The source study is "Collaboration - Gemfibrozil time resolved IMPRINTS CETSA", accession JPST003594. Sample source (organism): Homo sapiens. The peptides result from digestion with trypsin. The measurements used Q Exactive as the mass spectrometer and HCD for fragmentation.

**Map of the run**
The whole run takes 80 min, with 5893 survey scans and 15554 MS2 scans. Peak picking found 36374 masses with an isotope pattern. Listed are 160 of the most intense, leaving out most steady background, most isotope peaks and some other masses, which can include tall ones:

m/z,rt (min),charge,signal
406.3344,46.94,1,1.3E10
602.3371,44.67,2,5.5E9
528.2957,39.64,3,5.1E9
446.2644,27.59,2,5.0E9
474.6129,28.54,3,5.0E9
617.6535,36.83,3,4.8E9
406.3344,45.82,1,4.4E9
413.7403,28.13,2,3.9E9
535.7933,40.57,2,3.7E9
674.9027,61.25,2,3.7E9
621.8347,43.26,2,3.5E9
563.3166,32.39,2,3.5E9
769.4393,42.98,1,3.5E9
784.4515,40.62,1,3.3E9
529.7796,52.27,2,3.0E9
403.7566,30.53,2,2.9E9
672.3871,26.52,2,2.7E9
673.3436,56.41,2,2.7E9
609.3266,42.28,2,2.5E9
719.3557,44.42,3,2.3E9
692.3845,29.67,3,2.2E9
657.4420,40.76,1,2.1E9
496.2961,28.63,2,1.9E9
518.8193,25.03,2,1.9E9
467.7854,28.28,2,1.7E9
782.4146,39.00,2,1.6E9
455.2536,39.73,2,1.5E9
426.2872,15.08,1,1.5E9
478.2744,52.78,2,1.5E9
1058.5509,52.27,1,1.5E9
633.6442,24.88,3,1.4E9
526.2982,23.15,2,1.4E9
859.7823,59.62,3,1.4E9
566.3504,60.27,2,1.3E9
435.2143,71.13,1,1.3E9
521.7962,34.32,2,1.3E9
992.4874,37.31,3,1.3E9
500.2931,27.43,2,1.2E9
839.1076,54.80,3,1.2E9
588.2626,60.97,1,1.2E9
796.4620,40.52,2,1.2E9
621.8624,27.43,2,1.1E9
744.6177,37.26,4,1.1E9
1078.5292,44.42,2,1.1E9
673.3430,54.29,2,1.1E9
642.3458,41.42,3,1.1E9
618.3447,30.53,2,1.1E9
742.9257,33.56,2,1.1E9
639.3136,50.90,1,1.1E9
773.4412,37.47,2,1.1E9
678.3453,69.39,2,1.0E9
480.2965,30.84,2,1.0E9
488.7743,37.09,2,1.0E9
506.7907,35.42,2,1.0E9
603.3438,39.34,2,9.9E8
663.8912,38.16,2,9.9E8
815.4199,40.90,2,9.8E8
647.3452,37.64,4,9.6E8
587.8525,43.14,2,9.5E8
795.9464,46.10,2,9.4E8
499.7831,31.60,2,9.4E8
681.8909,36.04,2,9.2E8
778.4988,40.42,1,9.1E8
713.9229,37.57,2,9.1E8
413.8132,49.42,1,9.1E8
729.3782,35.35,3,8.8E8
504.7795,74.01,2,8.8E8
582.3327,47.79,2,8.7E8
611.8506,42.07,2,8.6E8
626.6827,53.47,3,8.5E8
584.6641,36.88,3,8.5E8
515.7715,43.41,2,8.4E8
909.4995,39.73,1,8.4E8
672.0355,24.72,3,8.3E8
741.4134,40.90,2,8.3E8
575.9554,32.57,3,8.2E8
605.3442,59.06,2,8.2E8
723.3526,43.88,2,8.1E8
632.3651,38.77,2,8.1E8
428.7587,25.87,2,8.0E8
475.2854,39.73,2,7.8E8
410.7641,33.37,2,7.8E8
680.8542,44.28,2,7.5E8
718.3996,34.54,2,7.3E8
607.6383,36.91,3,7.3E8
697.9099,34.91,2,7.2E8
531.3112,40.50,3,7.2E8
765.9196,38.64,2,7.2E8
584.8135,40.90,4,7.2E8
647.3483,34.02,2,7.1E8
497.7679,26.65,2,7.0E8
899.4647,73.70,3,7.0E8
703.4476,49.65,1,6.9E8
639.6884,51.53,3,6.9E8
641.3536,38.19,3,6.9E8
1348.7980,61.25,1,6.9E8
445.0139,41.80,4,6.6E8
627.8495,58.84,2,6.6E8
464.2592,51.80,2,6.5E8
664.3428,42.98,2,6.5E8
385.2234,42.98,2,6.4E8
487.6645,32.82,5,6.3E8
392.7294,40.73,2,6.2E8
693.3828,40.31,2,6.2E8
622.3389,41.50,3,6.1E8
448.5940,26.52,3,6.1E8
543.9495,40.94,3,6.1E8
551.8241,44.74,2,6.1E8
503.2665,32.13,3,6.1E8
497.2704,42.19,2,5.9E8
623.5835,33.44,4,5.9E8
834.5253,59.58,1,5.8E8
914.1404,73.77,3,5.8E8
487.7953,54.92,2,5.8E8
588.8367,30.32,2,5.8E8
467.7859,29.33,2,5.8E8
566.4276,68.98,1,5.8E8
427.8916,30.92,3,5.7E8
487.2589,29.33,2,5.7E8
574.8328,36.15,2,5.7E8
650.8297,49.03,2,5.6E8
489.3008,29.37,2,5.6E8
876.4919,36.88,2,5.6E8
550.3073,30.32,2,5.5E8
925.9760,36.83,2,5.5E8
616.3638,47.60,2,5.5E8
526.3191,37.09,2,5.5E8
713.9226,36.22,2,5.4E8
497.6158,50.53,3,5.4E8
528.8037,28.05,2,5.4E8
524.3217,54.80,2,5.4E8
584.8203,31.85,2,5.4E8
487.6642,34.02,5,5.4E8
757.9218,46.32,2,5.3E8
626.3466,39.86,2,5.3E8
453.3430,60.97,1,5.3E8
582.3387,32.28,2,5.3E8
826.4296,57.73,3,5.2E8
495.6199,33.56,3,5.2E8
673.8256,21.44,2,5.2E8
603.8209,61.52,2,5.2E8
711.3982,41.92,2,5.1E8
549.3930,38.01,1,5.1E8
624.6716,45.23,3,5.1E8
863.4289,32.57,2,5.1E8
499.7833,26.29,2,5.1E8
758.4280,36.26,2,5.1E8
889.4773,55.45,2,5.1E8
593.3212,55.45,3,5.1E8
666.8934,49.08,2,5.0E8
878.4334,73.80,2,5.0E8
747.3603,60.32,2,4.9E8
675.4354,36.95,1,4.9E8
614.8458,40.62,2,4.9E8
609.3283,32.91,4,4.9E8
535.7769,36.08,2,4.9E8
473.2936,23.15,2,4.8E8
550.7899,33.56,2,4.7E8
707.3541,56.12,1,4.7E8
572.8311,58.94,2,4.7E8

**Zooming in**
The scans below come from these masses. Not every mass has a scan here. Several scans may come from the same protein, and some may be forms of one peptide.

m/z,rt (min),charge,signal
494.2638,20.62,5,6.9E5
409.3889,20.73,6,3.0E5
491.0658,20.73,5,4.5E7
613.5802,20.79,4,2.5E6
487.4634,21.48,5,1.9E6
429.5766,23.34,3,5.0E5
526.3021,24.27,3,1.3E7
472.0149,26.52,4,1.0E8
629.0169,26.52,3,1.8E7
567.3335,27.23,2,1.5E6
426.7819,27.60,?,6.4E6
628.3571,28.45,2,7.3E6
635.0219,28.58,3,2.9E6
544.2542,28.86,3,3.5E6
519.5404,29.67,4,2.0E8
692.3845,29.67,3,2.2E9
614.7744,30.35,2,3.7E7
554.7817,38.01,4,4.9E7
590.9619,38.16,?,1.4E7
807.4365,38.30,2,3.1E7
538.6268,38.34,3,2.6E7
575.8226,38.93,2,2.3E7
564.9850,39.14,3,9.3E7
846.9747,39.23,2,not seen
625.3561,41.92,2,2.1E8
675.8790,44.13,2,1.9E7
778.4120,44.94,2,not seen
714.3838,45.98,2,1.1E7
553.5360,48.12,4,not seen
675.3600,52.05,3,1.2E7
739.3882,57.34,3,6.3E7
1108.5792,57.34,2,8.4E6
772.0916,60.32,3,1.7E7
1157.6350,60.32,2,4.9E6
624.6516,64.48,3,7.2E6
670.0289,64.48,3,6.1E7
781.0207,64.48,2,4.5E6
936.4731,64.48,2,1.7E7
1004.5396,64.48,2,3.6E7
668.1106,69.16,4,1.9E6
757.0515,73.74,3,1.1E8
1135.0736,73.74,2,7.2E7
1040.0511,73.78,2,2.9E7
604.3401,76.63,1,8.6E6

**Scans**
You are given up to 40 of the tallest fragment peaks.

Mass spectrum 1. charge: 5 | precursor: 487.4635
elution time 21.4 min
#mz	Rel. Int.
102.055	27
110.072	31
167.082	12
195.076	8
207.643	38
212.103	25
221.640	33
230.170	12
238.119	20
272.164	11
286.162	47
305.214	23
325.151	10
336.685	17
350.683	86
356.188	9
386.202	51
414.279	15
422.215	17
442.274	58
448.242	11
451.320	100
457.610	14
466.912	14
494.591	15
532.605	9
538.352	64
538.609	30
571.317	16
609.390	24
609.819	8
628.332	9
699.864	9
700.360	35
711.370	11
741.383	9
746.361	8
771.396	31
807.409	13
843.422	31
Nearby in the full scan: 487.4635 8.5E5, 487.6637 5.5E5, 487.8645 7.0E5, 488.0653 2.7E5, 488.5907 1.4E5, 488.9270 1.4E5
Top hit: (+304.21)-HEEAPGHRPT(-18.01)TNPNASK(+304.21) [80%]; else (+304.21)-HEEAPGHRPTT(-18.01)NPNASK(+304.21) [5%]; else none of these [15%]
Annotated peaks (top candidate):
451.320	y(1)
538.352	y(2)
609.390	y(3)
442.274	b(1)
221.640	b(1) 2+
571.317	b(2)
286.162	b(2) 2+
700.360	b(3)
350.683	b(3) 2+
771.396	b(4)
386.202	b(4) 2+
609.819	b(8) 2+
699.864	b(10) 2+
466.912	b(10) 3+
807.409	b(12) 2+
538.609	b(12) 3+
741.383	b(11)-H2O 2+
414.279	a(1)
212.103	internal NP
448.242	internal PGHR
628.332	internal PGHRPT(-18.01)
102.055	imm(E)
110.072	imm(H)
305.214	intact tag

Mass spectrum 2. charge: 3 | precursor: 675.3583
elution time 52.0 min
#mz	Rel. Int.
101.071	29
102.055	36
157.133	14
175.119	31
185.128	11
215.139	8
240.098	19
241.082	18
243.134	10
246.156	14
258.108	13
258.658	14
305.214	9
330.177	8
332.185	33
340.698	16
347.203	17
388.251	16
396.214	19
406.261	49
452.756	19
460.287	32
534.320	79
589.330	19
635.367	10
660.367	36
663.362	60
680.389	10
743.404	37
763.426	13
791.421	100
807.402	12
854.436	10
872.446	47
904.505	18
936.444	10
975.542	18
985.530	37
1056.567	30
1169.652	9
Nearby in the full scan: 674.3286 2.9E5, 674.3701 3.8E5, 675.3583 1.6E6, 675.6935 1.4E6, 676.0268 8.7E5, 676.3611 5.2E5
Top hit: (+304.21)-TQEQLALEM(+15.99)AELTAR [99%]
Annotated peaks:
175.119	y(1)
246.156	y(2)
347.203	y(3)
460.287	y(4)
589.330	y(5)
660.367	y(6)
807.402	y(7)
936.444	y(8)
406.261	b(1)
534.320	b(2)
663.362	b(3)
791.421	b(4)
904.505	b(5)
975.542	b(6)
330.177	y(3)-NH3
743.404	y(7)-CH4SO
872.446	y(8)-CH4SO
985.530	y(9)-CH4SO
1056.567	y(10)-CH4SO
1169.652	y(11)-CH4SO
635.367	a(3)
763.426	a(4)
157.133	internal LA-CO
185.128	internal LA
215.139	internal LT
240.098	internal QE-H2O
243.134	internal LE
258.108	internal QE
101.071	imm(Q)
102.055	imm(E)
305.214	intact tag

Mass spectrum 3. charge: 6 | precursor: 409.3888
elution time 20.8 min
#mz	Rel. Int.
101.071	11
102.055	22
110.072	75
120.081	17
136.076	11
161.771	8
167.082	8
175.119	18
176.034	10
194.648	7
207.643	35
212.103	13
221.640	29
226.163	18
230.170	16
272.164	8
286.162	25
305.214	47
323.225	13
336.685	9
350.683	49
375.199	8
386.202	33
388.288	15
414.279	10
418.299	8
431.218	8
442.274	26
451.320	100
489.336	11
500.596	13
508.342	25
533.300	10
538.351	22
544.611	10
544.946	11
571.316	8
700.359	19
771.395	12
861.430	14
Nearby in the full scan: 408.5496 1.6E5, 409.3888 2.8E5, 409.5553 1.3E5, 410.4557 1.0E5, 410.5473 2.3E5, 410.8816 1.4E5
Top hit: (+304.21)-HEEAPGHRPTTNPNASK(+304.21) [90%]
Annotated peaks:
451.320	y(1)
226.163	y(1) 2+
538.351	y(2)
442.274	b(1)
221.640	b(1) 2+
571.316	b(2)
286.162	b(2) 2+
700.359	b(3)
350.683	b(3) 2+
771.395	b(4)
386.202	b(4) 2+
544.611	b(12) 3+
414.279	a(1)
212.103	internal NP
102.055	imm(E)
110.072	imm(H)
305.214	intact tag
544.946	b(12) 3+ isotope

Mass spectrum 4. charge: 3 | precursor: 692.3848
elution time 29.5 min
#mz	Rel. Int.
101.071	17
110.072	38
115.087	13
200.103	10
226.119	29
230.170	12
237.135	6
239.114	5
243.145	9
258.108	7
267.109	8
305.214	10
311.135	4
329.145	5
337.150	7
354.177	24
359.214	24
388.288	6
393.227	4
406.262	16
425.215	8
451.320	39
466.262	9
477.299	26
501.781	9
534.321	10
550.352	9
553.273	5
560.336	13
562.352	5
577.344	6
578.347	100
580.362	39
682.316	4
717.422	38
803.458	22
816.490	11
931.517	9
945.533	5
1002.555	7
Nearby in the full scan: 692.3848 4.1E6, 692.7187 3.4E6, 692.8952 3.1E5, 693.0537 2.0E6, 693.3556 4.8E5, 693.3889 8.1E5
Top hit: (+304.21)-TATPQQAQEVHEK(+304.21) [99%]
Annotated peaks:
451.320	y(1)
580.362	y(2)
717.422	y(3)
359.214	y(3) 2+
816.490	y(4)
945.533	y(5)
406.262	b(1)
477.299	b(2)
578.347	b(3)
803.458	b(5)
931.517	b(6)
1002.555	b(7)
562.352	y(2)-H2O
560.336	b(3)-H2O
550.352	a(3)
200.103	internal QA
226.119	internal PQ
237.135	internal VH
239.114	internal HE-CO
258.108	internal QE
267.109	internal HE
311.135	internal AQE-H2O
329.145	internal AQE
354.177	internal PQQ
425.215	internal PQQA
553.273	internal PQQAQ
682.316	internal PQQAQE
101.071	imm(Q)
110.072	imm(H)
305.214	intact tag

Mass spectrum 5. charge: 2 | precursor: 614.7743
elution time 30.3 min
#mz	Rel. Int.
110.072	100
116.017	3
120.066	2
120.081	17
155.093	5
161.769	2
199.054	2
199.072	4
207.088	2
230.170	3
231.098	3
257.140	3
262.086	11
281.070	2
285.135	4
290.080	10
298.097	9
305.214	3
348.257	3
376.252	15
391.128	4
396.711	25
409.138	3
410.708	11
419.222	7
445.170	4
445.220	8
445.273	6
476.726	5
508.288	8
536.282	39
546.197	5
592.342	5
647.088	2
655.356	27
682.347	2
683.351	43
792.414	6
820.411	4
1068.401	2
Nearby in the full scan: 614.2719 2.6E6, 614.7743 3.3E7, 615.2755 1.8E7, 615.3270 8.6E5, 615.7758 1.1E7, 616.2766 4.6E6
Top hit: (+304.21)-AC(+57.02)FHC(+57.02)ET [90%]
Annotated peaks:
120.066	y(1)
409.138	y(3)
546.197	y(4)
376.252	b(1)
536.282	b(2)
683.351	b(3)
820.411	b(4)
410.708	b(4) 2+
231.098	y(2)-H2O
391.128	y(3)-H2O
348.257	a(1)
508.288	a(2)
655.356	a(3)
792.414	a(4)
257.140	internal FH-CO
262.086	internal C(+57.02)E-CO
285.135	internal FH
290.080	internal C(+57.02)E
298.097	internal HC(+57.02)
110.072	imm(H)
120.081	imm(F)
305.214	intact tag

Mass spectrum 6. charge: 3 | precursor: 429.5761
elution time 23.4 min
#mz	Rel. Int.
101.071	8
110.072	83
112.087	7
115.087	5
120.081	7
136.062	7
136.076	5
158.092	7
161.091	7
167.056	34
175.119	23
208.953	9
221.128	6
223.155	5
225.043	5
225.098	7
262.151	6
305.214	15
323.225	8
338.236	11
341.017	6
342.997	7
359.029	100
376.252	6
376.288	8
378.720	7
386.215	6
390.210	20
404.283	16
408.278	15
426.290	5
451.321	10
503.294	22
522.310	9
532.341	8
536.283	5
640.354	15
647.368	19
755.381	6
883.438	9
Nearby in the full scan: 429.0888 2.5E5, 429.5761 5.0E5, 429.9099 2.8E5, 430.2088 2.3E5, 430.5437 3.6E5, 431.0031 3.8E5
Top hit: (+304.21)-VQDHIQSR [99%]
Annotated peaks:
175.119	y(1)
262.151	y(2)
390.210	y(3)
503.294	y(4)
640.354	y(5)
755.381	y(6)
883.438	y(7)
404.283	b(1)
532.341	b(2)
647.368	b(3)
158.092	y(1)-NH3
376.288	a(1)
101.071	imm(Q)
110.072	imm(H)
112.087	imm(R-NH3)
305.214	intact tag

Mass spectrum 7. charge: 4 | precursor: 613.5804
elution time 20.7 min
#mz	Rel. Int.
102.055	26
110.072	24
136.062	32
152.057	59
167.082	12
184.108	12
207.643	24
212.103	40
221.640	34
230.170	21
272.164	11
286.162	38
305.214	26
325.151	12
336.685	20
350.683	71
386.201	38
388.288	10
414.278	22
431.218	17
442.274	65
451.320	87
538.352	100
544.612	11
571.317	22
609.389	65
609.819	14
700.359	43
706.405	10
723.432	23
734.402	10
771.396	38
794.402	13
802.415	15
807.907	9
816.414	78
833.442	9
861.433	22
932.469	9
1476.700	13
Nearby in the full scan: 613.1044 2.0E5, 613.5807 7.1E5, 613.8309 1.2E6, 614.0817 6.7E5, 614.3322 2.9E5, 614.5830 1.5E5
The same neutral mass as scan 3, at another charge and at about the same time. Recurring here: scan 3's b(2) 2+, b(3), b(3) 2+, b(4), b(4) 2+, b(12) 3+, y(1) and y(2).
Top hit: (+304.21)-HEEAPGHRPTTNPNASK(+304.21) [99%]
Annotated peaks:
451.320	y(1)
538.352	y(2)
609.389	y(3)
723.432	y(4)
442.274	b(1)
221.640	b(1) 2+
571.317	b(2)
286.162	b(2) 2+
700.359	b(3)
350.683	b(3) 2+
771.396	b(4)
386.201	b(4) 2+
609.819	b(8) 2+
816.414	b(12) 2+
544.612	b(12) 3+
706.405	y(4)-NH3
807.907	b(12)-NH3 2+
414.278	a(1)
184.108	internal NP-CO
212.103	internal NP
102.055	imm(E)
110.072	imm(H)
305.214	intact tag

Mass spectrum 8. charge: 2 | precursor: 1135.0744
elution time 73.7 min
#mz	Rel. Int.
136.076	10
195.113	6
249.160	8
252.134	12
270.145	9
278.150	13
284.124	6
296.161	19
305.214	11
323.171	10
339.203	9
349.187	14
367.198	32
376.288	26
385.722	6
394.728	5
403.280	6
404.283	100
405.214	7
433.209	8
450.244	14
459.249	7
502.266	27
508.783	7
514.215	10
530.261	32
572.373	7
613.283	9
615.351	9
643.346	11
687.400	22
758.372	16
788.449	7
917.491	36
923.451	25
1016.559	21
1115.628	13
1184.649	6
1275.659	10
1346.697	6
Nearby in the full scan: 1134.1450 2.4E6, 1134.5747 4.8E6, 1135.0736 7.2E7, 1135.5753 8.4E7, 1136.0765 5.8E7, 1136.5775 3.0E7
Top hit: (+304.21)-VPADTEVVC(+57.02)APPTAYIDF [99%]
Annotated peaks:
923.451	y(8)
404.283	b(1)
572.373	b(3)
687.400	b(4)
788.449	b(5)
917.491	b(6)
1016.559	b(7)
1115.628	b(8)
1275.659	b(9)
1346.697	b(10)
376.288	a(1)
195.113	internal PP
252.134	internal PTA-H2O
270.145	internal PTA
278.150	internal PPT-H2O
284.124	internal PAD
296.161	internal PPT
367.198	internal APPT
433.209	internal PTAY
514.215	internal PADTE
530.261	internal PPTAY
613.283	internal PADTEV
643.346	internal PPTAYI
136.076	imm(Y)
305.214	intact tag

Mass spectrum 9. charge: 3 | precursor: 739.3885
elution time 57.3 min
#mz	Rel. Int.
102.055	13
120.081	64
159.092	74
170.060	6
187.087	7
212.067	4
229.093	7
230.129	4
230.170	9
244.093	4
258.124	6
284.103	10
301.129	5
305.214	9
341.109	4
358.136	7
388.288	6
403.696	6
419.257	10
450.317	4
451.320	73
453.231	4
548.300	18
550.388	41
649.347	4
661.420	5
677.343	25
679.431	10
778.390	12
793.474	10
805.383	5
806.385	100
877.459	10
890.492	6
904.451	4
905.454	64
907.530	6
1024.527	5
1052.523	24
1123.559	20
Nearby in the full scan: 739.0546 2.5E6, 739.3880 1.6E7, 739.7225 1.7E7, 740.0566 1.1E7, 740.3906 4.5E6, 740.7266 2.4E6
Top hit: (+304.21)-NEEEVFAWNNEVK(+304.21) [99%]
Annotated peaks:
451.320	y(1)
550.388	y(2)
679.431	y(3)
793.474	y(4)
419.257	b(1)
548.300	b(2)
677.343	b(3)
806.385	b(4)
905.454	b(5)
1052.523	b(6)
1123.559	b(7)
661.420	y(3)-H2O
890.492	y(5)-NH3
649.347	a(3)
778.390	a(4)
877.459	a(5)
1024.527	a(6)
229.093	internal NN
230.129	internal AW-CO
244.093	internal NE
258.124	internal AW
301.129	internal WN
358.136	internal NNE
102.055	imm(E)
120.081	imm(F)
159.092	imm(W)
305.214	intact tag

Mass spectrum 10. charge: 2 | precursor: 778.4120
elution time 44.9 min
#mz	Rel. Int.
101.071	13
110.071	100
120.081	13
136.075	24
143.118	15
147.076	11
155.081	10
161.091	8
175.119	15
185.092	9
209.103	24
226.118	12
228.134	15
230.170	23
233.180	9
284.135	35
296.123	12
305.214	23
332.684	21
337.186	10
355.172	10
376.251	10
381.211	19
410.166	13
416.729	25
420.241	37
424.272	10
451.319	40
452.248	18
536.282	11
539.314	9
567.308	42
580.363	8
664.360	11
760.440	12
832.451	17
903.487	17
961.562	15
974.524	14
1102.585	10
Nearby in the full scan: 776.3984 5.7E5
Top hit: (+304.21)-DFPPAAAQVAHQ [99%]
Annotated peaks:
147.076	y(1)
284.135	y(2)
355.172	y(3)
420.241	b(1)
567.308	b(2)
664.360	b(3)
832.451	b(5)
903.487	b(6)
974.524	b(7)
1102.585	b(8)
539.314	a(2)
209.103	internal AH
228.134	internal QV
337.186	internal PPAA
536.282	internal PPAAAQ
101.071	imm(Q)
110.071	imm(H)
120.081	imm(F)
305.214	intact tag

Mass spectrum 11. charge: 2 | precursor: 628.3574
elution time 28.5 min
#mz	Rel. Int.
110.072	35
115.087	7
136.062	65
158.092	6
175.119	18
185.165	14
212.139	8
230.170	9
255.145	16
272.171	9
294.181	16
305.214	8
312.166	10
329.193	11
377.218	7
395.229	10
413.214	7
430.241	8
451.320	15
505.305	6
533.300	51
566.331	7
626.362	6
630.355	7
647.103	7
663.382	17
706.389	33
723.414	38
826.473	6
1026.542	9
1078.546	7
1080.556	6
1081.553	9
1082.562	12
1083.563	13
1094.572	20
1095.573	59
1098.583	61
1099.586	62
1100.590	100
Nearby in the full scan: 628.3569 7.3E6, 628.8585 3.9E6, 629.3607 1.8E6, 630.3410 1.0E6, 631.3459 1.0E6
Top hit: (+304.21)-GGNPPVTGPR [99%]
Annotated peaks:
175.119	y(1)
272.171	y(2)
329.193	y(3)
430.241	y(4)
626.362	y(6)
723.414	y(7)
533.300	b(3)
630.355	b(4)
826.473	b(6)
158.092	y(1)-NH3
255.145	y(2)-NH3
312.166	y(3)-NH3
413.214	y(4)-NH3
706.389	y(7)-NH3
505.305	a(3)
294.181	internal PPV
395.229	internal PPVT
305.214	intact tag

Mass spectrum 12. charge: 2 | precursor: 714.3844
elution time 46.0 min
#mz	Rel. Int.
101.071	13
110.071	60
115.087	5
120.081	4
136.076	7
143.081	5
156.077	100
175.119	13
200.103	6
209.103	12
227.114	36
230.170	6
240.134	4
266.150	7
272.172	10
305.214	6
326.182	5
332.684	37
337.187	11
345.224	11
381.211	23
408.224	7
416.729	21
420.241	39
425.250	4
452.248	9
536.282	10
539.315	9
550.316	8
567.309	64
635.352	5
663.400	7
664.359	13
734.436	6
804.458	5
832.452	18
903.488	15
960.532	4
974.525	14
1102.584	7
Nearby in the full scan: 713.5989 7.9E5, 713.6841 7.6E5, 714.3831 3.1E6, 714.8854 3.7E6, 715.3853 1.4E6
Relative to scan 10, the neutral mass is about 128.06 Da lighter. The peaks in common include scan 10's b(1), b(2), b(3), b(5), b(6), b(7) and b(8). Shifted by that mass: scan 10's y(2) to 156.077 (y(1) here), y(3) to 227.114 (y(2) here).
Top hit: (+304.21)-DFPPAAAQVAH [99%]
Annotated peaks:
156.077	y(1)
227.114	y(2)
326.182	y(3)
420.241	b(1)
567.309	b(2)
664.359	b(3)
832.452	b(5)
903.488	b(6)
974.525	b(7)
1102.584	b(8)
209.103	y(2)-H2O
539.315	a(2)
804.458	a(5)
115.087	internal AA-CO
143.081	internal AA
200.103	internal AQ
240.134	internal PAA
266.150	internal PPA
337.187	internal PPAA
408.224	internal PPAAA
536.282	internal PPAAAQ
101.071	imm(Q)
110.071	imm(H)
120.081	imm(F)
305.214	intact tag

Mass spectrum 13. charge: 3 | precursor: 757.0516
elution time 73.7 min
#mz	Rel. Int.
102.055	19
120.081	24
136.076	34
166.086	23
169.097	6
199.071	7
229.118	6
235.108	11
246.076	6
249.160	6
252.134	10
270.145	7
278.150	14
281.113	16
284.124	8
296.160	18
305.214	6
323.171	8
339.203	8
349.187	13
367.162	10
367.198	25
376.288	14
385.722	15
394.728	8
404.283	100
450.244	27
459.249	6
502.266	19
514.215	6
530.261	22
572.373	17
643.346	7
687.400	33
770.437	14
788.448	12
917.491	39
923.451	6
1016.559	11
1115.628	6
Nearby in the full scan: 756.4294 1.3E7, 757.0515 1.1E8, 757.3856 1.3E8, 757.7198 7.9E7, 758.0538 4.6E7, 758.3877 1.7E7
Same neutral mass as scan 8, at another charge and at about the same time. Recurring here: that scan's b(1), b(3), b(4), b(5), b(6), b(7), b(8) and y(8).
Top hit: (+304.21)-VPADTEVVC(+57.02)APPTAYIDF [99%]
Annotated peaks:
166.086	y(1)
281.113	y(2)
923.451	y(8)
404.283	b(1)
572.373	b(3)
687.400	b(4)
788.448	b(5)
917.491	b(6)
1016.559	b(7)
1115.628	b(8)
770.437	b(5)-H2O
376.288	a(1)
169.097	internal PA
229.118	internal EV
235.108	internal AY
252.134	internal PTA-H2O
270.145	internal PTA
278.150	internal PPT-H2O
284.124	internal PAD
296.160	internal PPT
367.198	internal APPT
514.215	internal PADTE
530.261	internal PPTAY
643.346	internal PPTAYI
102.055	imm(E)
120.081	imm(F)
136.076	imm(Y)
305.214	intact tag

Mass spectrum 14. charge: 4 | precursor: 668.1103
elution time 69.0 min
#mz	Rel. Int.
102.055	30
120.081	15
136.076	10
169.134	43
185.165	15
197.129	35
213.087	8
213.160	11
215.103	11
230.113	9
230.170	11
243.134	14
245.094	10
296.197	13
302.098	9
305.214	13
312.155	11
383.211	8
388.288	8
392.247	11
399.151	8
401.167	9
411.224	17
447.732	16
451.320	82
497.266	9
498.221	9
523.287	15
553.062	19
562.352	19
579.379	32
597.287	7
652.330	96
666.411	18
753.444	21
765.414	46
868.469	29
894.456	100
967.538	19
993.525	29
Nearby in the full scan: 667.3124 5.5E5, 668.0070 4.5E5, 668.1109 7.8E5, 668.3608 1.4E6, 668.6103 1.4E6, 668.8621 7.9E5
Top hit: (+304.21)-SMEIEVLVDADPVVDSSQK(+304.21) [99%]
Annotated peaks:
451.320	y(1)
579.379	y(2)
666.411	y(3)
753.444	y(4)
868.469	y(5)
967.538	y(6)
392.247	b(1)
523.287	b(2)
652.330	b(3)
765.414	b(4)
894.456	b(5)
993.525	b(6)
562.352	y(2)-NH3
169.134	internal PV-CO
185.165	internal VL-CO
197.129	internal PV
213.087	internal DP
213.160	internal VL
215.103	internal VD
243.134	internal EI
296.197	internal PVV
302.098	internal DAD
312.155	internal DPV
399.151	internal DADP
401.167	internal VDAD
411.224	internal DPVV
102.055	imm(E)
305.214	intact tag

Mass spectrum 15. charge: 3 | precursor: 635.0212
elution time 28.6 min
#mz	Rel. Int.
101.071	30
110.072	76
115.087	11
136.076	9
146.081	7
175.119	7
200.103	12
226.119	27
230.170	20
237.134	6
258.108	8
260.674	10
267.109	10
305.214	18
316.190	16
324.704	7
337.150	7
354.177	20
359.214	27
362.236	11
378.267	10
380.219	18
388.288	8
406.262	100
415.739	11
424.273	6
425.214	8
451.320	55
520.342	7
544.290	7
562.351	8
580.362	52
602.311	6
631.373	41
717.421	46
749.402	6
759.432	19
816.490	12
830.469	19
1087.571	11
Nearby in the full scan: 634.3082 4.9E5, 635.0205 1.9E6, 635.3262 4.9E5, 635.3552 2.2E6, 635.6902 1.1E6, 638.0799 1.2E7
Against scan 4, the neutral mass is about 172.09 Da lighter. The peaks in common include that scan's b(1), y(1), y(2), y(3), y(3) 2+ and y(4). Shifted by that mass: that scan's b(5) to 631.373 (b(3) here), b(6) to 759.432 (b(4) here), b(7) to 830.469 (b(5) here).
Top hit: (+304.21)-TPQQAQEVHEK(+304.21) [99%]
Annotated peaks:
451.320	y(1)
580.362	y(2)
717.421	y(3)
359.214	y(3) 2+
816.490	y(4)
749.402	y(10) 2+
406.262	b(1)
631.373	b(3)
759.432	b(4)
830.469	b(5)
1087.571	b(7)
562.351	y(2)-H2O
378.267	a(1)
200.103	internal QA
226.119	internal PQ
237.134	internal VH
258.108	internal QE
267.109	internal HE
354.177	internal PQQ
425.214	internal PQQA
101.071	imm(Q)
110.072	imm(H)
305.214	intact tag

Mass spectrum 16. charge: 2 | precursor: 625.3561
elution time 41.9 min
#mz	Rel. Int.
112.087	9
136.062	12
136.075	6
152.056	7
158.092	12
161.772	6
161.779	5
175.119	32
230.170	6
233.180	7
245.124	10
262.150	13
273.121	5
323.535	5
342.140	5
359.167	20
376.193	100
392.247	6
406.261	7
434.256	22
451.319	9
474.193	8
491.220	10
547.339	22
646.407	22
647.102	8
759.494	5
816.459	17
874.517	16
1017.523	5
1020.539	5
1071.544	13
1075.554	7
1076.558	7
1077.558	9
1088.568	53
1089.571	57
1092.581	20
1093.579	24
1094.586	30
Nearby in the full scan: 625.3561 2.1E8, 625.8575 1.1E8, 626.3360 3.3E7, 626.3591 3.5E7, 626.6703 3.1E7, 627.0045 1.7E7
Top hit: (+304.21)-ELVLDNSR [99%]
Annotated peaks:
175.119	y(1)
262.150	y(2)
376.193	y(3)
491.220	y(4)
816.459	y(7)
434.256	b(1)
547.339	b(2)
646.407	b(3)
759.494	b(4)
874.517	b(5)
158.092	y(1)-NH3
245.124	y(2)-NH3
359.167	y(3)-NH3
474.193	y(4)-NH3
406.261	a(1)
112.087	imm(R-NH3)

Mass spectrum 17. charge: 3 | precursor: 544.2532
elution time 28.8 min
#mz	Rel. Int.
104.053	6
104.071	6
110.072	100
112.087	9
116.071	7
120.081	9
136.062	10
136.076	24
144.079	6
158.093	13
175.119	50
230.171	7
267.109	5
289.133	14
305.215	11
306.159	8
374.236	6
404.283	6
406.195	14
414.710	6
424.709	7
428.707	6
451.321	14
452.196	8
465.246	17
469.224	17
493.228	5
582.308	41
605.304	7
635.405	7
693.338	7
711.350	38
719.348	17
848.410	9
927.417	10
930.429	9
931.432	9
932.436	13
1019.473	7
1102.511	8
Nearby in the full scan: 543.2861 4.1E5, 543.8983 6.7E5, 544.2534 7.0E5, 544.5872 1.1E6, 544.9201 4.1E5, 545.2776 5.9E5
Top hit: (+304.21)-C(+57.02)M(+15.99)GNHELYMR [99%]
Annotated peaks:
175.119	y(1)
306.159	y(2)
469.224	y(3)
582.308	y(4)
711.350	y(5)
848.410	y(6)
424.709	y(6) 2+
1019.473	y(8)
465.246	b(1)
158.093	y(1)-NH3
289.133	y(2)-NH3
452.196	y(3)-NH3
693.338	y(5)-H2O
1102.511	y(9)-CH4SO
605.304	b(3)-CH4SO
719.348	b(4)-CH4SO
267.109	internal HE
406.195	internal ELY
104.053	imm(M)
110.072	imm(H)
112.087	imm(R-NH3)
136.076	imm(Y)
305.215	intact tag

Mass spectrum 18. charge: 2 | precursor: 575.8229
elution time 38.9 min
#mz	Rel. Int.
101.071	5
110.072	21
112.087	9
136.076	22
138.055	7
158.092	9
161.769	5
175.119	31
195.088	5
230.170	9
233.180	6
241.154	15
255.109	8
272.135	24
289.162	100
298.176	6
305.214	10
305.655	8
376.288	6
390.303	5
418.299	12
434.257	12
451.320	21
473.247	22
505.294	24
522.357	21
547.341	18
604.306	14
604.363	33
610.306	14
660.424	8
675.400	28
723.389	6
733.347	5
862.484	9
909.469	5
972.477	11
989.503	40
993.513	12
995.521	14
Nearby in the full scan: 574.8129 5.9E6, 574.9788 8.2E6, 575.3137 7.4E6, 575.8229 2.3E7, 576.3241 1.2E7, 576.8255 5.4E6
Top hit: (+304.21)-LELSDNR [95%]
Annotated peaks:
175.119	y(1)
289.162	y(2)
604.306	y(5)
733.347	y(6)
418.299	b(1)
547.341	b(2)
660.424	b(3)
862.484	b(5)
158.092	y(1)-NH3
272.135	y(2)-NH3
390.303	a(1)
112.087	imm(R-NH3)
305.214	intact tag

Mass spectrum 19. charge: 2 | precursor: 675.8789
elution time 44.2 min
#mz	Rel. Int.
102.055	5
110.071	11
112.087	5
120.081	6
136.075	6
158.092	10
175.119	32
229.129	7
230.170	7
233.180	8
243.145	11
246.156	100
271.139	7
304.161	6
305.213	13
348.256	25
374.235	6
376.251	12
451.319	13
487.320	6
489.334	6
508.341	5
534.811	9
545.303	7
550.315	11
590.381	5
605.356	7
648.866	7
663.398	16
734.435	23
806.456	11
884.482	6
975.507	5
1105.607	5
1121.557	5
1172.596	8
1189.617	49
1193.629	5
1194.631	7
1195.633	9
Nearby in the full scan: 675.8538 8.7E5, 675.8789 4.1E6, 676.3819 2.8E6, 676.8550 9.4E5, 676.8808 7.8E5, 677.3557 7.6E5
Top hit: (+304.21)-ALTSELAN(+0.98)AR [99%]
Annotated peaks:
175.119	y(1)
246.156	y(2)
545.303	y(5)
975.507	y(9)
376.251	b(1)
489.334	b(2)
590.381	b(3)
806.456	b(5)
1105.607	b(8)
158.092	y(1)-NH3
229.129	y(2)-NH3
348.256	a(1)
102.055	imm(E)
112.087	imm(R-NH3)
305.213	intact tag

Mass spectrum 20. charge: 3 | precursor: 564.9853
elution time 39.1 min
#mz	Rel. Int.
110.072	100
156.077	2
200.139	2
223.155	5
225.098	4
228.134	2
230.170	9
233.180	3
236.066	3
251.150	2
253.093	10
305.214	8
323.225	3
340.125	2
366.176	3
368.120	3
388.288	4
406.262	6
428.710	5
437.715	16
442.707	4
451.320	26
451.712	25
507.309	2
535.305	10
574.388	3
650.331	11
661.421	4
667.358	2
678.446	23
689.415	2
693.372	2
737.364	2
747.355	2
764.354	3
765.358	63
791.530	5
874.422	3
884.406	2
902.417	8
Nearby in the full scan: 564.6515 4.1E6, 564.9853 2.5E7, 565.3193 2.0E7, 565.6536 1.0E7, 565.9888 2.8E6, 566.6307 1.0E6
Top hit: (+304.21)-TEN(+0.98)DHINLK(+304.21) [99%]
Annotated peaks:
451.320	y(1)
678.446	y(3)
791.530	y(4)
406.262	b(1)
535.305	b(2)
650.331	b(3)
765.358	b(4)
902.417	b(5)
451.712	b(5) 2+
661.421	y(3)-NH3
747.355	b(4)-H2O
884.406	b(5)-H2O
442.707	b(5)-H2O 2+
507.309	a(2)
737.364	a(4)
874.422	a(5)
200.139	internal IN-CO
223.155	internal HI-CO
225.098	internal DH-CO
228.134	internal IN
251.150	internal HI
253.093	internal DH
366.176	internal DHI
368.120	internal N(+0.98)DH
110.072	imm(H)
305.214	intact tag

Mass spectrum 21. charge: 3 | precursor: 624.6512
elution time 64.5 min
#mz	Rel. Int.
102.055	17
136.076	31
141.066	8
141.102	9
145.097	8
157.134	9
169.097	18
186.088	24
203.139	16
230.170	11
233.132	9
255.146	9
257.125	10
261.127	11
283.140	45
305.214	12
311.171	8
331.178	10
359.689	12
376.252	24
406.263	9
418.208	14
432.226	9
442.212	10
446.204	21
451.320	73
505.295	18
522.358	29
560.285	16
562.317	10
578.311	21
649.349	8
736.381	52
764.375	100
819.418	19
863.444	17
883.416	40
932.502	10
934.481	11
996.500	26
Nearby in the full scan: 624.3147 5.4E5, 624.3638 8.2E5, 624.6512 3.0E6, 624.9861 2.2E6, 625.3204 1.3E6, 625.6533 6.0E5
Top hit: (+304.21)-TGDTGM(+15.99)LPANYVEAI [90%]
Annotated peaks:
203.139	y(2)
406.263	b(1)
578.311	b(3)
736.381	b(5)
883.416	b(6)
996.500	b(7)
819.418	b(6)-CH4SO
932.502	b(7)-CH4SO
283.140	internal PAN
446.204	internal PANY
102.055	imm(E)
136.076	imm(Y)
305.214	intact tag

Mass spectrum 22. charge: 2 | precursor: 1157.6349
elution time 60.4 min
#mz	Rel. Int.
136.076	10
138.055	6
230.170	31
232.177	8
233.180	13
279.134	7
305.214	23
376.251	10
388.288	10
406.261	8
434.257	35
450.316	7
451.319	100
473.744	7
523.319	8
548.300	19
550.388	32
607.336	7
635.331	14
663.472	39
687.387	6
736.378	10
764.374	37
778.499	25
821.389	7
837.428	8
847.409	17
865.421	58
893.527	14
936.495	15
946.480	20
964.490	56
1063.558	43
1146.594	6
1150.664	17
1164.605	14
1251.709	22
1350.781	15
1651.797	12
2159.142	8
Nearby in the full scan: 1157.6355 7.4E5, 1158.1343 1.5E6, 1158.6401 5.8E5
Top hit: (+304.21)-ENSETVVTGSLDDLVK(+304.21) [99%]
Annotated peaks:
451.319	y(1)
550.388	y(2)
663.472	y(3)
778.499	y(4)
893.527	y(5)
1150.664	y(8)
1251.709	y(9)
1350.781	y(10)
434.257	b(1)
548.300	b(2)
635.331	b(3)
764.374	b(4)
865.421	b(5)
964.490	b(6)
1063.558	b(7)
1164.605	b(8)
1651.797	b(13)
847.409	b(5)-H2O
946.480	b(6)-H2O
1146.594	b(8)-H2O
406.261	a(1)
607.336	a(3)
736.378	a(4)
837.428	a(5)
936.495	a(6)
305.214	intact tag

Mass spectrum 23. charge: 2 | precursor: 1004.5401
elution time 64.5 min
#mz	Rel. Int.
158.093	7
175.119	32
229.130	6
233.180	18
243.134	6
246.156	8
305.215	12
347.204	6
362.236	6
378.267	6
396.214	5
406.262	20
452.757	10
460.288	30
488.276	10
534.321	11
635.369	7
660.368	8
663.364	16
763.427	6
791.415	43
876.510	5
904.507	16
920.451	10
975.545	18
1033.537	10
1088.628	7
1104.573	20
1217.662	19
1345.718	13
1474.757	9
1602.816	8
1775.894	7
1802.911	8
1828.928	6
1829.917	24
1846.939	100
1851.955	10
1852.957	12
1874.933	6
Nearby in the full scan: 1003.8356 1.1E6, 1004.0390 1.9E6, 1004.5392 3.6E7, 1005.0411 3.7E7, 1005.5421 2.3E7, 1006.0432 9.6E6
Relative to scan 2, this peptide measures about 15.99 Da lighter. Recurring here: scan 2's b(4), b(5), b(6), y(1), y(2), y(3), y(4) and y(6). Moved by the same mass: scan 2's y(8) to 920.451.
Top hit: (+304.21)-TQEQLALEMAELTAR [99%]
Annotated peaks:
175.119	y(1)
246.156	y(2)
347.204	y(3)
460.288	y(4)
660.368	y(6)
920.451	y(8)
1033.537	y(9)
1104.573	y(10)
1345.718	y(12)
1474.757	y(13)
1602.816	y(14)
406.262	b(1)
534.321	b(2)
663.364	b(3)
791.415	b(4)
904.507	b(5)
975.545	b(6)
1088.628	b(7)
1217.662	b(8)
158.093	y(1)-NH3
229.130	y(2)-NH3
378.267	a(1)
635.369	a(3)
763.427	a(4)
876.510	a(5)
243.134	internal LE
305.215	intact tag

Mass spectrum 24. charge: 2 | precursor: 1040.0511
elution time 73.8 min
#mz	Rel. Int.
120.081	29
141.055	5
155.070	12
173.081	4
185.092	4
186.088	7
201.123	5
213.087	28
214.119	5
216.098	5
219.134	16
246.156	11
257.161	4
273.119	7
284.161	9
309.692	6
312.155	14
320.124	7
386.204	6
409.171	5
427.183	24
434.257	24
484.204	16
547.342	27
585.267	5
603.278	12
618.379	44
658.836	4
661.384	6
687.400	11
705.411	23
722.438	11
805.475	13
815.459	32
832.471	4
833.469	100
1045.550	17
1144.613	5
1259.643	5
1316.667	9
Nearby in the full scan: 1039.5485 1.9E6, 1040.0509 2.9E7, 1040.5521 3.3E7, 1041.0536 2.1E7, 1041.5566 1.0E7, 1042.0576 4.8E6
Top hit: (+304.21)-ELASQPDVDGFLVGGASL [99%]
Annotated peaks:
219.134	y(2)
434.257	b(1)
547.342	b(2)
618.379	b(3)
705.411	b(4)
833.469	b(5)
1045.550	b(7)
1144.613	b(8)
1259.643	b(9)
1316.667	b(10)
201.123	y(2)-H2O
386.204	y(5)-H2O
687.400	b(4)-H2O
815.459	b(5)-H2O
805.475	a(5)
185.092	internal PD-CO
186.088	internal GGA
213.087	internal PD
214.119	internal VGG
216.098	internal SQ
273.119	internal GGAS
312.155	internal PDV
320.124	internal DGF
427.183	internal PDVD
484.204	internal PDVDG
120.081	imm(F)

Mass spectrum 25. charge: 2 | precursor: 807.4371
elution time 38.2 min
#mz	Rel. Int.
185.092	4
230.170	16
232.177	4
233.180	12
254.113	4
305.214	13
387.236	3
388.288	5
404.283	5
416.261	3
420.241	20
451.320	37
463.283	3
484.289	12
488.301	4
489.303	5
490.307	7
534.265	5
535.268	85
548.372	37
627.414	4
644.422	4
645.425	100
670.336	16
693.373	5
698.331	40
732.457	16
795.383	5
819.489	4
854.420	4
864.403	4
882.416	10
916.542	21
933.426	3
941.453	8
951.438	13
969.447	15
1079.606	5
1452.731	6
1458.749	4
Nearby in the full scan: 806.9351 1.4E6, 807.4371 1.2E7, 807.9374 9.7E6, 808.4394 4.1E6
Top hit: (+304.21)-DDYPSSPPK(+304.21) [99%]
Annotated peaks:
451.320	y(1)
548.372	y(2)
645.425	y(3)
732.457	y(4)
819.489	y(5)
916.542	y(6)
1079.606	y(7)
420.241	b(1)
535.268	b(2)
698.331	b(3)
795.383	b(4)
882.416	b(5)
969.447	b(6)
627.414	y(3)-H2O
864.403	b(5)-H2O
951.438	b(6)-H2O
670.336	a(3)
854.420	a(5)
941.453	a(6)
185.092	internal PS
305.214	intact tag

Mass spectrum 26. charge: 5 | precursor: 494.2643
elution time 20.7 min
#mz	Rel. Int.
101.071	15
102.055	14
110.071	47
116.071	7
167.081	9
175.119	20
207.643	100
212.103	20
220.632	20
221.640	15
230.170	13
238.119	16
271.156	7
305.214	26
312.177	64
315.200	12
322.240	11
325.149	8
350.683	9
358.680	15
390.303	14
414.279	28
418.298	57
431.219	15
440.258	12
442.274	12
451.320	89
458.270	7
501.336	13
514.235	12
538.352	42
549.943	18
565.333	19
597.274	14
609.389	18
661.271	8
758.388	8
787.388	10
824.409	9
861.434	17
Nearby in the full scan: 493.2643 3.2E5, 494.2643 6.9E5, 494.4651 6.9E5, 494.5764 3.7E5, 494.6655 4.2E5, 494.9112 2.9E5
Top hit: (+304.21)-H(+15.99)EEAPGHRPTTNPNASK(+304.21) [25%]; else (+304.21)-HEEAP(+15.99)GHRPTTNPNASK(+304.21) [10%]; else none of these [65%]
Annotated peaks (top candidate):
451.320	y(1)
538.352	y(2)
609.389	y(3)
458.270	b(1)
358.680	b(3) 2+
787.388	b(4)
824.409	b(12) 2+
549.943	b(12) 3+
758.388	b(11)-H2O 2+
102.055	imm(E)
110.071	imm(H)
305.214	intact tag

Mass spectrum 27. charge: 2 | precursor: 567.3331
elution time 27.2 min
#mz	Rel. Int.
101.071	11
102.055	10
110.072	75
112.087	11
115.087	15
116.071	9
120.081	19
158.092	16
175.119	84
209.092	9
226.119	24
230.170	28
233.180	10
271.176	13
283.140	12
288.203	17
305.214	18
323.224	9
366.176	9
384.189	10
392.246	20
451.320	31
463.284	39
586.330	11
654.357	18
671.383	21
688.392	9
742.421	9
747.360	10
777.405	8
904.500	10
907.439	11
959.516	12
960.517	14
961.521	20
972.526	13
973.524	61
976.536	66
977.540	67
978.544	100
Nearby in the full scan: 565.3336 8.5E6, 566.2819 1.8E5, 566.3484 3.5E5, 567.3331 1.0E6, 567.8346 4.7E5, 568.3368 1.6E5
Top hit: (+304.21)-SAPQGTLR [99%]
Annotated peaks:
175.119	y(1)
288.203	y(2)
671.383	y(6)
742.421	y(7)
392.246	b(1)
463.284	b(2)
688.392	b(4)
158.092	y(1)-NH3
271.176	y(2)-NH3
654.357	y(6)-NH3
283.140	internal PQG
384.189	internal PQGT
101.071	imm(Q)
112.087	imm(R-NH3)
305.214	intact tag

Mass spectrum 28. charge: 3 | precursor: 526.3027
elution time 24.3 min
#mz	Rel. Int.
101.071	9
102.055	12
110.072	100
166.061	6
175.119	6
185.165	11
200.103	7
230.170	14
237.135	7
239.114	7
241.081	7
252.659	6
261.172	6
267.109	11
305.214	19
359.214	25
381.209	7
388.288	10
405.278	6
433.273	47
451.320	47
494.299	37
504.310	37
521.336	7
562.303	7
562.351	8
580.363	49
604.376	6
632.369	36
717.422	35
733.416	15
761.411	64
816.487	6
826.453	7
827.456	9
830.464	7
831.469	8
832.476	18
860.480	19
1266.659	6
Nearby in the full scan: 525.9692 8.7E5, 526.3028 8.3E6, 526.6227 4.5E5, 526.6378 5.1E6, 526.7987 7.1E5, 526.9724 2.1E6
Against scan 15, the neutral mass is about 326.16 Da lighter. Shared peaks include that scan's y(1), y(2), y(3), y(3) 2+ and y(4). Moved by the same mass: scan 15's b(4) to 433.273 (b(1) here), b(5) to 504.310 (b(2) here), b(7) to 761.411 (b(4) here).
Top hit: (+304.21)-QAQEVHEK(+304.21) [99%]
Annotated peaks:
451.320	y(1)
580.363	y(2)
717.422	y(3)
359.214	y(3) 2+
816.487	y(4)
433.273	b(1)
504.310	b(2)
632.369	b(3)
761.411	b(4)
860.480	b(5)
562.351	y(2)-H2O
405.278	a(1)
604.376	a(3)
733.416	a(4)
200.103	internal AQ
237.135	internal VH
239.114	internal HE-CO
267.109	internal HE
101.071	imm(Q)
102.055	imm(E)
110.072	imm(H)
305.214	intact tag

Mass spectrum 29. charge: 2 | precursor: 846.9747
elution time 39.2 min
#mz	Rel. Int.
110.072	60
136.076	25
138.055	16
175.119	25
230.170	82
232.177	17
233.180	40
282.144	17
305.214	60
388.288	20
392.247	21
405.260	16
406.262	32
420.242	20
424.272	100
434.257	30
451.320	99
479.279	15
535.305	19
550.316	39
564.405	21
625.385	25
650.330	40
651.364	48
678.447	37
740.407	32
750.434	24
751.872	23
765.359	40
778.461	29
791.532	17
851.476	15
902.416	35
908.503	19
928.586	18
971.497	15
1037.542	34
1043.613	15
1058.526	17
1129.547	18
The same neutral mass as scan 20, in a different charge state and at about the same time. The peaks in common include scan 20's b(1), b(2), b(3), b(4), b(5), y(1), y(3) and y(4).
Top hit: (+304.21)-TEN(+0.98)DHINLK(+304.21) [99%]
Annotated peaks:
451.320	y(1)
564.405	y(2)
678.447	y(3)
791.532	y(4)
928.586	y(5)
1043.613	y(6)
406.262	b(1)
535.305	b(2)
650.330	b(3)
765.359	b(4)
902.416	b(5)
1129.547	b(7)
110.072	imm(H)
305.214	intact tag

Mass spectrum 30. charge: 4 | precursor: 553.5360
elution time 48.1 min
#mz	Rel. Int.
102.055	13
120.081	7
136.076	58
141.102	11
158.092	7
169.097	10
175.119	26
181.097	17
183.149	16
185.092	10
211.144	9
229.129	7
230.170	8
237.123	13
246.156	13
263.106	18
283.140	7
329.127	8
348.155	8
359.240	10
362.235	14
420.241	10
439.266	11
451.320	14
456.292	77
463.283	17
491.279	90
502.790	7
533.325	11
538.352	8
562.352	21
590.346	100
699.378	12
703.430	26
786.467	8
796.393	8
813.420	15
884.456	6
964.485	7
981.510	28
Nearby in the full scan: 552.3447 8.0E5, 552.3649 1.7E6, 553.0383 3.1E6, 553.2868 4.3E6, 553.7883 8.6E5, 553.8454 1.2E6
Top hit: (+304.21)-GEVITTYC(+57.02)PANNEPIAR isolated at M+2 [99%]
Annotated peaks:
175.119	y(1)
246.156	y(2)
359.240	y(3)
456.292	y(4)
699.378	y(6)
813.420	y(7)
884.456	y(8)
981.510	y(9)
362.235	b(1)
491.279	b(2)
590.346	b(3)
703.430	b(4)
158.092	y(1)-NH3
229.129	y(2)-NH3
439.266	y(4)-NH3
796.393	y(7)-NH3
964.485	y(9)-NH3
786.467	b(5)-H2O
463.283	a(2)
562.352	a(3)
141.102	internal PA-CO
169.097	internal PA
183.149	internal PI-CO
211.144	internal PI
283.140	internal PAN
329.127	internal C(+57.02)PA
102.055	imm(E)
136.076	imm(Y)

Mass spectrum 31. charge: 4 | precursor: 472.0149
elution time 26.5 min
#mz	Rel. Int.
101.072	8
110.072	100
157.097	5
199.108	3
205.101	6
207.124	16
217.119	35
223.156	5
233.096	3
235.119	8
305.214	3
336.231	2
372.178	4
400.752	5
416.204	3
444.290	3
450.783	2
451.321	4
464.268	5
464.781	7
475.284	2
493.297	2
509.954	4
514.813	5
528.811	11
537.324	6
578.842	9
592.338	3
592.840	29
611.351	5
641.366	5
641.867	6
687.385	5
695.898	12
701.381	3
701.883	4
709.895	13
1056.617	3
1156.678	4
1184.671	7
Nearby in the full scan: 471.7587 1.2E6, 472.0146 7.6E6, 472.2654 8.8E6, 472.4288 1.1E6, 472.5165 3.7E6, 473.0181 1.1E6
Top hit: (+304.21)-RPLEQQQPHHIPT [99%]
Annotated peaks:
217.119	y(2)
701.381	y(6)
336.231	b(3) 2+
400.752	b(4) 2+
464.781	b(5) 2+
1056.617	b(6)
528.811	b(6) 2+
1184.671	b(7)
592.840	b(7) 2+
641.366	b(8) 2+
709.895	b(9) 2+
199.108	y(2)-H2O
1156.678	a(7)
207.124	internal PH-CO
235.119	internal PH
372.178	internal PHH
101.072	imm(Q)
110.072	imm(H)
305.214	intact tag
641.867	b(8) 2+ isotope

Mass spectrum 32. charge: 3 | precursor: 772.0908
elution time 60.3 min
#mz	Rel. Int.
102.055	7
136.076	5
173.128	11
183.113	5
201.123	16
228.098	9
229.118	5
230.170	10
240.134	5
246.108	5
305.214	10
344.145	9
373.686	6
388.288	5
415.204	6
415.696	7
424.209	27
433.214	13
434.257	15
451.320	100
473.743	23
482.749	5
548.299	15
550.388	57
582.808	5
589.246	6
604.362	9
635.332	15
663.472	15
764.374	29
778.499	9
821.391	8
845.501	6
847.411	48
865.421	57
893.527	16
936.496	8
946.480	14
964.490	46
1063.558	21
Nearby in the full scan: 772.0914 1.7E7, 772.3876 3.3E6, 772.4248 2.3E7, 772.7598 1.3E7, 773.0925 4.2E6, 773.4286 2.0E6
Same neutral mass as scan 22, at another charge and at about the same time. The peaks in common include that scan's b(5), b(6), b(7), y(1), y(2), y(3), y(4) and y(5).
Top hit: (+304.21)-ENSETVVTGSLDDLVK(+304.21) [99%]
Annotated peaks:
451.320	y(1)
550.388	y(2)
663.472	y(3)
778.499	y(4)
893.527	y(5)
434.257	b(1)
548.299	b(2)
635.332	b(3)
764.374	b(4)
865.421	b(5)
964.490	b(6)
1063.558	b(7)
847.411	b(5)-H2O
946.480	b(6)-H2O
936.496	a(6)
173.128	internal TV-CO
183.113	internal TV-H2O
201.123	internal TV
228.098	internal TGS-H2O
229.118	internal LD
246.108	internal TGS
344.145	internal LDD
102.055	imm(E)
305.214	intact tag

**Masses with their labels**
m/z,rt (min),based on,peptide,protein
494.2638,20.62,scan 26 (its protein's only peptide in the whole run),(+304.21)-H(+15.99)EEAPGHRPTTNPNASK(+304.21) (only a guess),"CSRP1, if the peptide is right (rests on one peptide)"
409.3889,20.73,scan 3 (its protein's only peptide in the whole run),(+304.21)-HEEAPGHRPTTNPNASK(+304.21),CSRP1 (rests on one peptide)
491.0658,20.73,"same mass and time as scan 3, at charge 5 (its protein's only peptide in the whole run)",(+304.21)-HEEAPGHRPTTNPNASK(+304.21),CSRP1 (rests on one peptide)
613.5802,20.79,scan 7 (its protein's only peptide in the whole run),(+304.21)-HEEAPGHRPTTNPNASK(+304.21),CSRP1 (rests on one peptide)
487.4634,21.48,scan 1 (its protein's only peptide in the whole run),(+304.21)-HEEAPGHRPT(-18.01)TNPNASK(+304.21) (site uncertain),CSRP1 (rests on one peptide)
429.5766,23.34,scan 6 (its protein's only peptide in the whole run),(+304.21)-VQDHIQSR,PFKFB1 (or a close relative) (rests on one peptide)
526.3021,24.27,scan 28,(+304.21)-QAQEVHEK(+304.21),TPI1
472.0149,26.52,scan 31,(+304.21)-RPLEQQQPHHIPT,LASP1
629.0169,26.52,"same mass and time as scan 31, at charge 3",(+304.21)-RPLEQQQPHHIPT,LASP1
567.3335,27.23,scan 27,(+304.21)-SAPQGTLR,POLR1G
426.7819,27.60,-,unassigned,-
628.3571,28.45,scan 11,(+304.21)-GGNPPVTGPR,POLR1G
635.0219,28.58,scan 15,(+304.21)-TPQQAQEVHEK(+304.21),TPI1
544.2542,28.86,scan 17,(+304.21)-C(+57.02)M(+15.99)GNHELYMR,MSN (or a close relative)
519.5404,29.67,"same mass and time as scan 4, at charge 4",(+304.21)-TATPQQAQEVHEK(+304.21),TPI1
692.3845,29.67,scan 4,(+304.21)-TATPQQAQEVHEK(+304.21),TPI1
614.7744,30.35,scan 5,(+304.21)-AC(+57.02)FHC(+57.02)ET,LASP1
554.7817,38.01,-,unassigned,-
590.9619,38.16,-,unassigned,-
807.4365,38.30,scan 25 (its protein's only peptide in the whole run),(+304.21)-DDYPSSPPK(+304.21),UBE2I (rests on one peptide)
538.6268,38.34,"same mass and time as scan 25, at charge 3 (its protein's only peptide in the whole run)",(+304.21)-DDYPSSPPK(+304.21),UBE2I (rests on one peptide)
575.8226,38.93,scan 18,(+304.21)-LELSDNR,ANP32A
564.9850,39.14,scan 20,(+304.21)-TEN(+0.98)DHINLK(+304.21),SUMO3
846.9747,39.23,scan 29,(+304.21)-TEN(+0.98)DHINLK(+304.21),SUMO3
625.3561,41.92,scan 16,(+304.21)-ELVLDNSR,ANP32A
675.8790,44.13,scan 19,(+304.21)-ALTSELAN(+0.98)AR,MSN
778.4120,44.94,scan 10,(+304.21)-DFPPAAAQVAHQ,DAP
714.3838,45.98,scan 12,(+304.21)-DFPPAAAQVAH,DAP
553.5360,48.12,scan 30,(+304.21)-GEVITTYC(+57.02)PANNEPIAR isolated at M+2,ALDH7A1
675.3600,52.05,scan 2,(+304.21)-TQEQLALEM(+15.99)AELTAR,MSN
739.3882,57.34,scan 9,(+304.21)-NEEEVFAWNNEVK(+304.21),ALDH7A1
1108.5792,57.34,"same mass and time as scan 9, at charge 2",(+304.21)-NEEEVFAWNNEVK(+304.21),ALDH7A1
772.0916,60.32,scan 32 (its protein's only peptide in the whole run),(+304.21)-ENSETVVTGSLDDLVK(+304.21),SKIC8 (rests on one peptide)
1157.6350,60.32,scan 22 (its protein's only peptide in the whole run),(+304.21)-ENSETVVTGSLDDLVK(+304.21),SKIC8 (rests on one peptide)
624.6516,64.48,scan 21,(+304.21)-TGDTGM(+15.99)LPANYVEAI,LASP1
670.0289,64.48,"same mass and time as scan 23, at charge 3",(+304.21)-TQEQLALEMAELTAR,MSN
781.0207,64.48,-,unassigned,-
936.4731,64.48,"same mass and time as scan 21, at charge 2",(+304.21)-TGDTGM(+15.99)LPANYVEAI,LASP1
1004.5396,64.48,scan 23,(+304.21)-TQEQLALEMAELTAR,MSN
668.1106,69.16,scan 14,(+304.21)-SMEIEVLVDADPVVDSSQK(+304.21),ACOT7
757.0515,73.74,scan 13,(+304.21)-VPADTEVVC(+57.02)APPTAYIDF,TPI1
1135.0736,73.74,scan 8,(+304.21)-VPADTEVVC(+57.02)APPTAYIDF,TPI1
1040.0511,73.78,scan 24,(+304.21)-ELASQPDVDGFLVGGASL,TPI1
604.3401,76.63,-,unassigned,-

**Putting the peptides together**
- Scans 2, 17, 19 and 23: 3 peptides of Moesin (MSN, P26038). These scans cover residues 284-293, 413-427 and 524-533 of its 577 residues. 1 of the peptides could also come from a close relative.
- Scans 4, 8, 13, 15, 24 and 28: 5 peptides of Triosephosphate isomerase (TPI1, P60174). These scans cover residues 34-51, 176-188 and 220-237 of its 249 residues.
- Scans 5, 21 and 31: 3 peptides of LIM and SH3 domain protein 1 (LASP1, Q14847). These scans cover residues 28-34, 154-166 and 247-261 of its 261 residues.
- Scans 9 and 30: 2 peptides of Alpha-aminoadipic semialdehyde dehydrogenase (ALDH7A1, P49419). These scans cover residues 63-79 and 440-452 of its 539 residues.
- Scans 10 and 12: 2 peptides of Death-associated protein 1 (DAP, P51397). These scans cover residues 69-80 of its 102 residues.
- Scans 11 and 27: 2 peptides of DNA-directed RNA polymerase I subunit RPA34 (POLR1G, O15446). These scans cover residues 109-116 and 153-162 of its 510 residues.
- Scans 16 and 18: 2 peptides of Acidic leucine-rich nuclear phosphoprotein 32 family member A (ANP32A, P39687). These scans cover residues 21-28 and 69-75 of its 249 residues.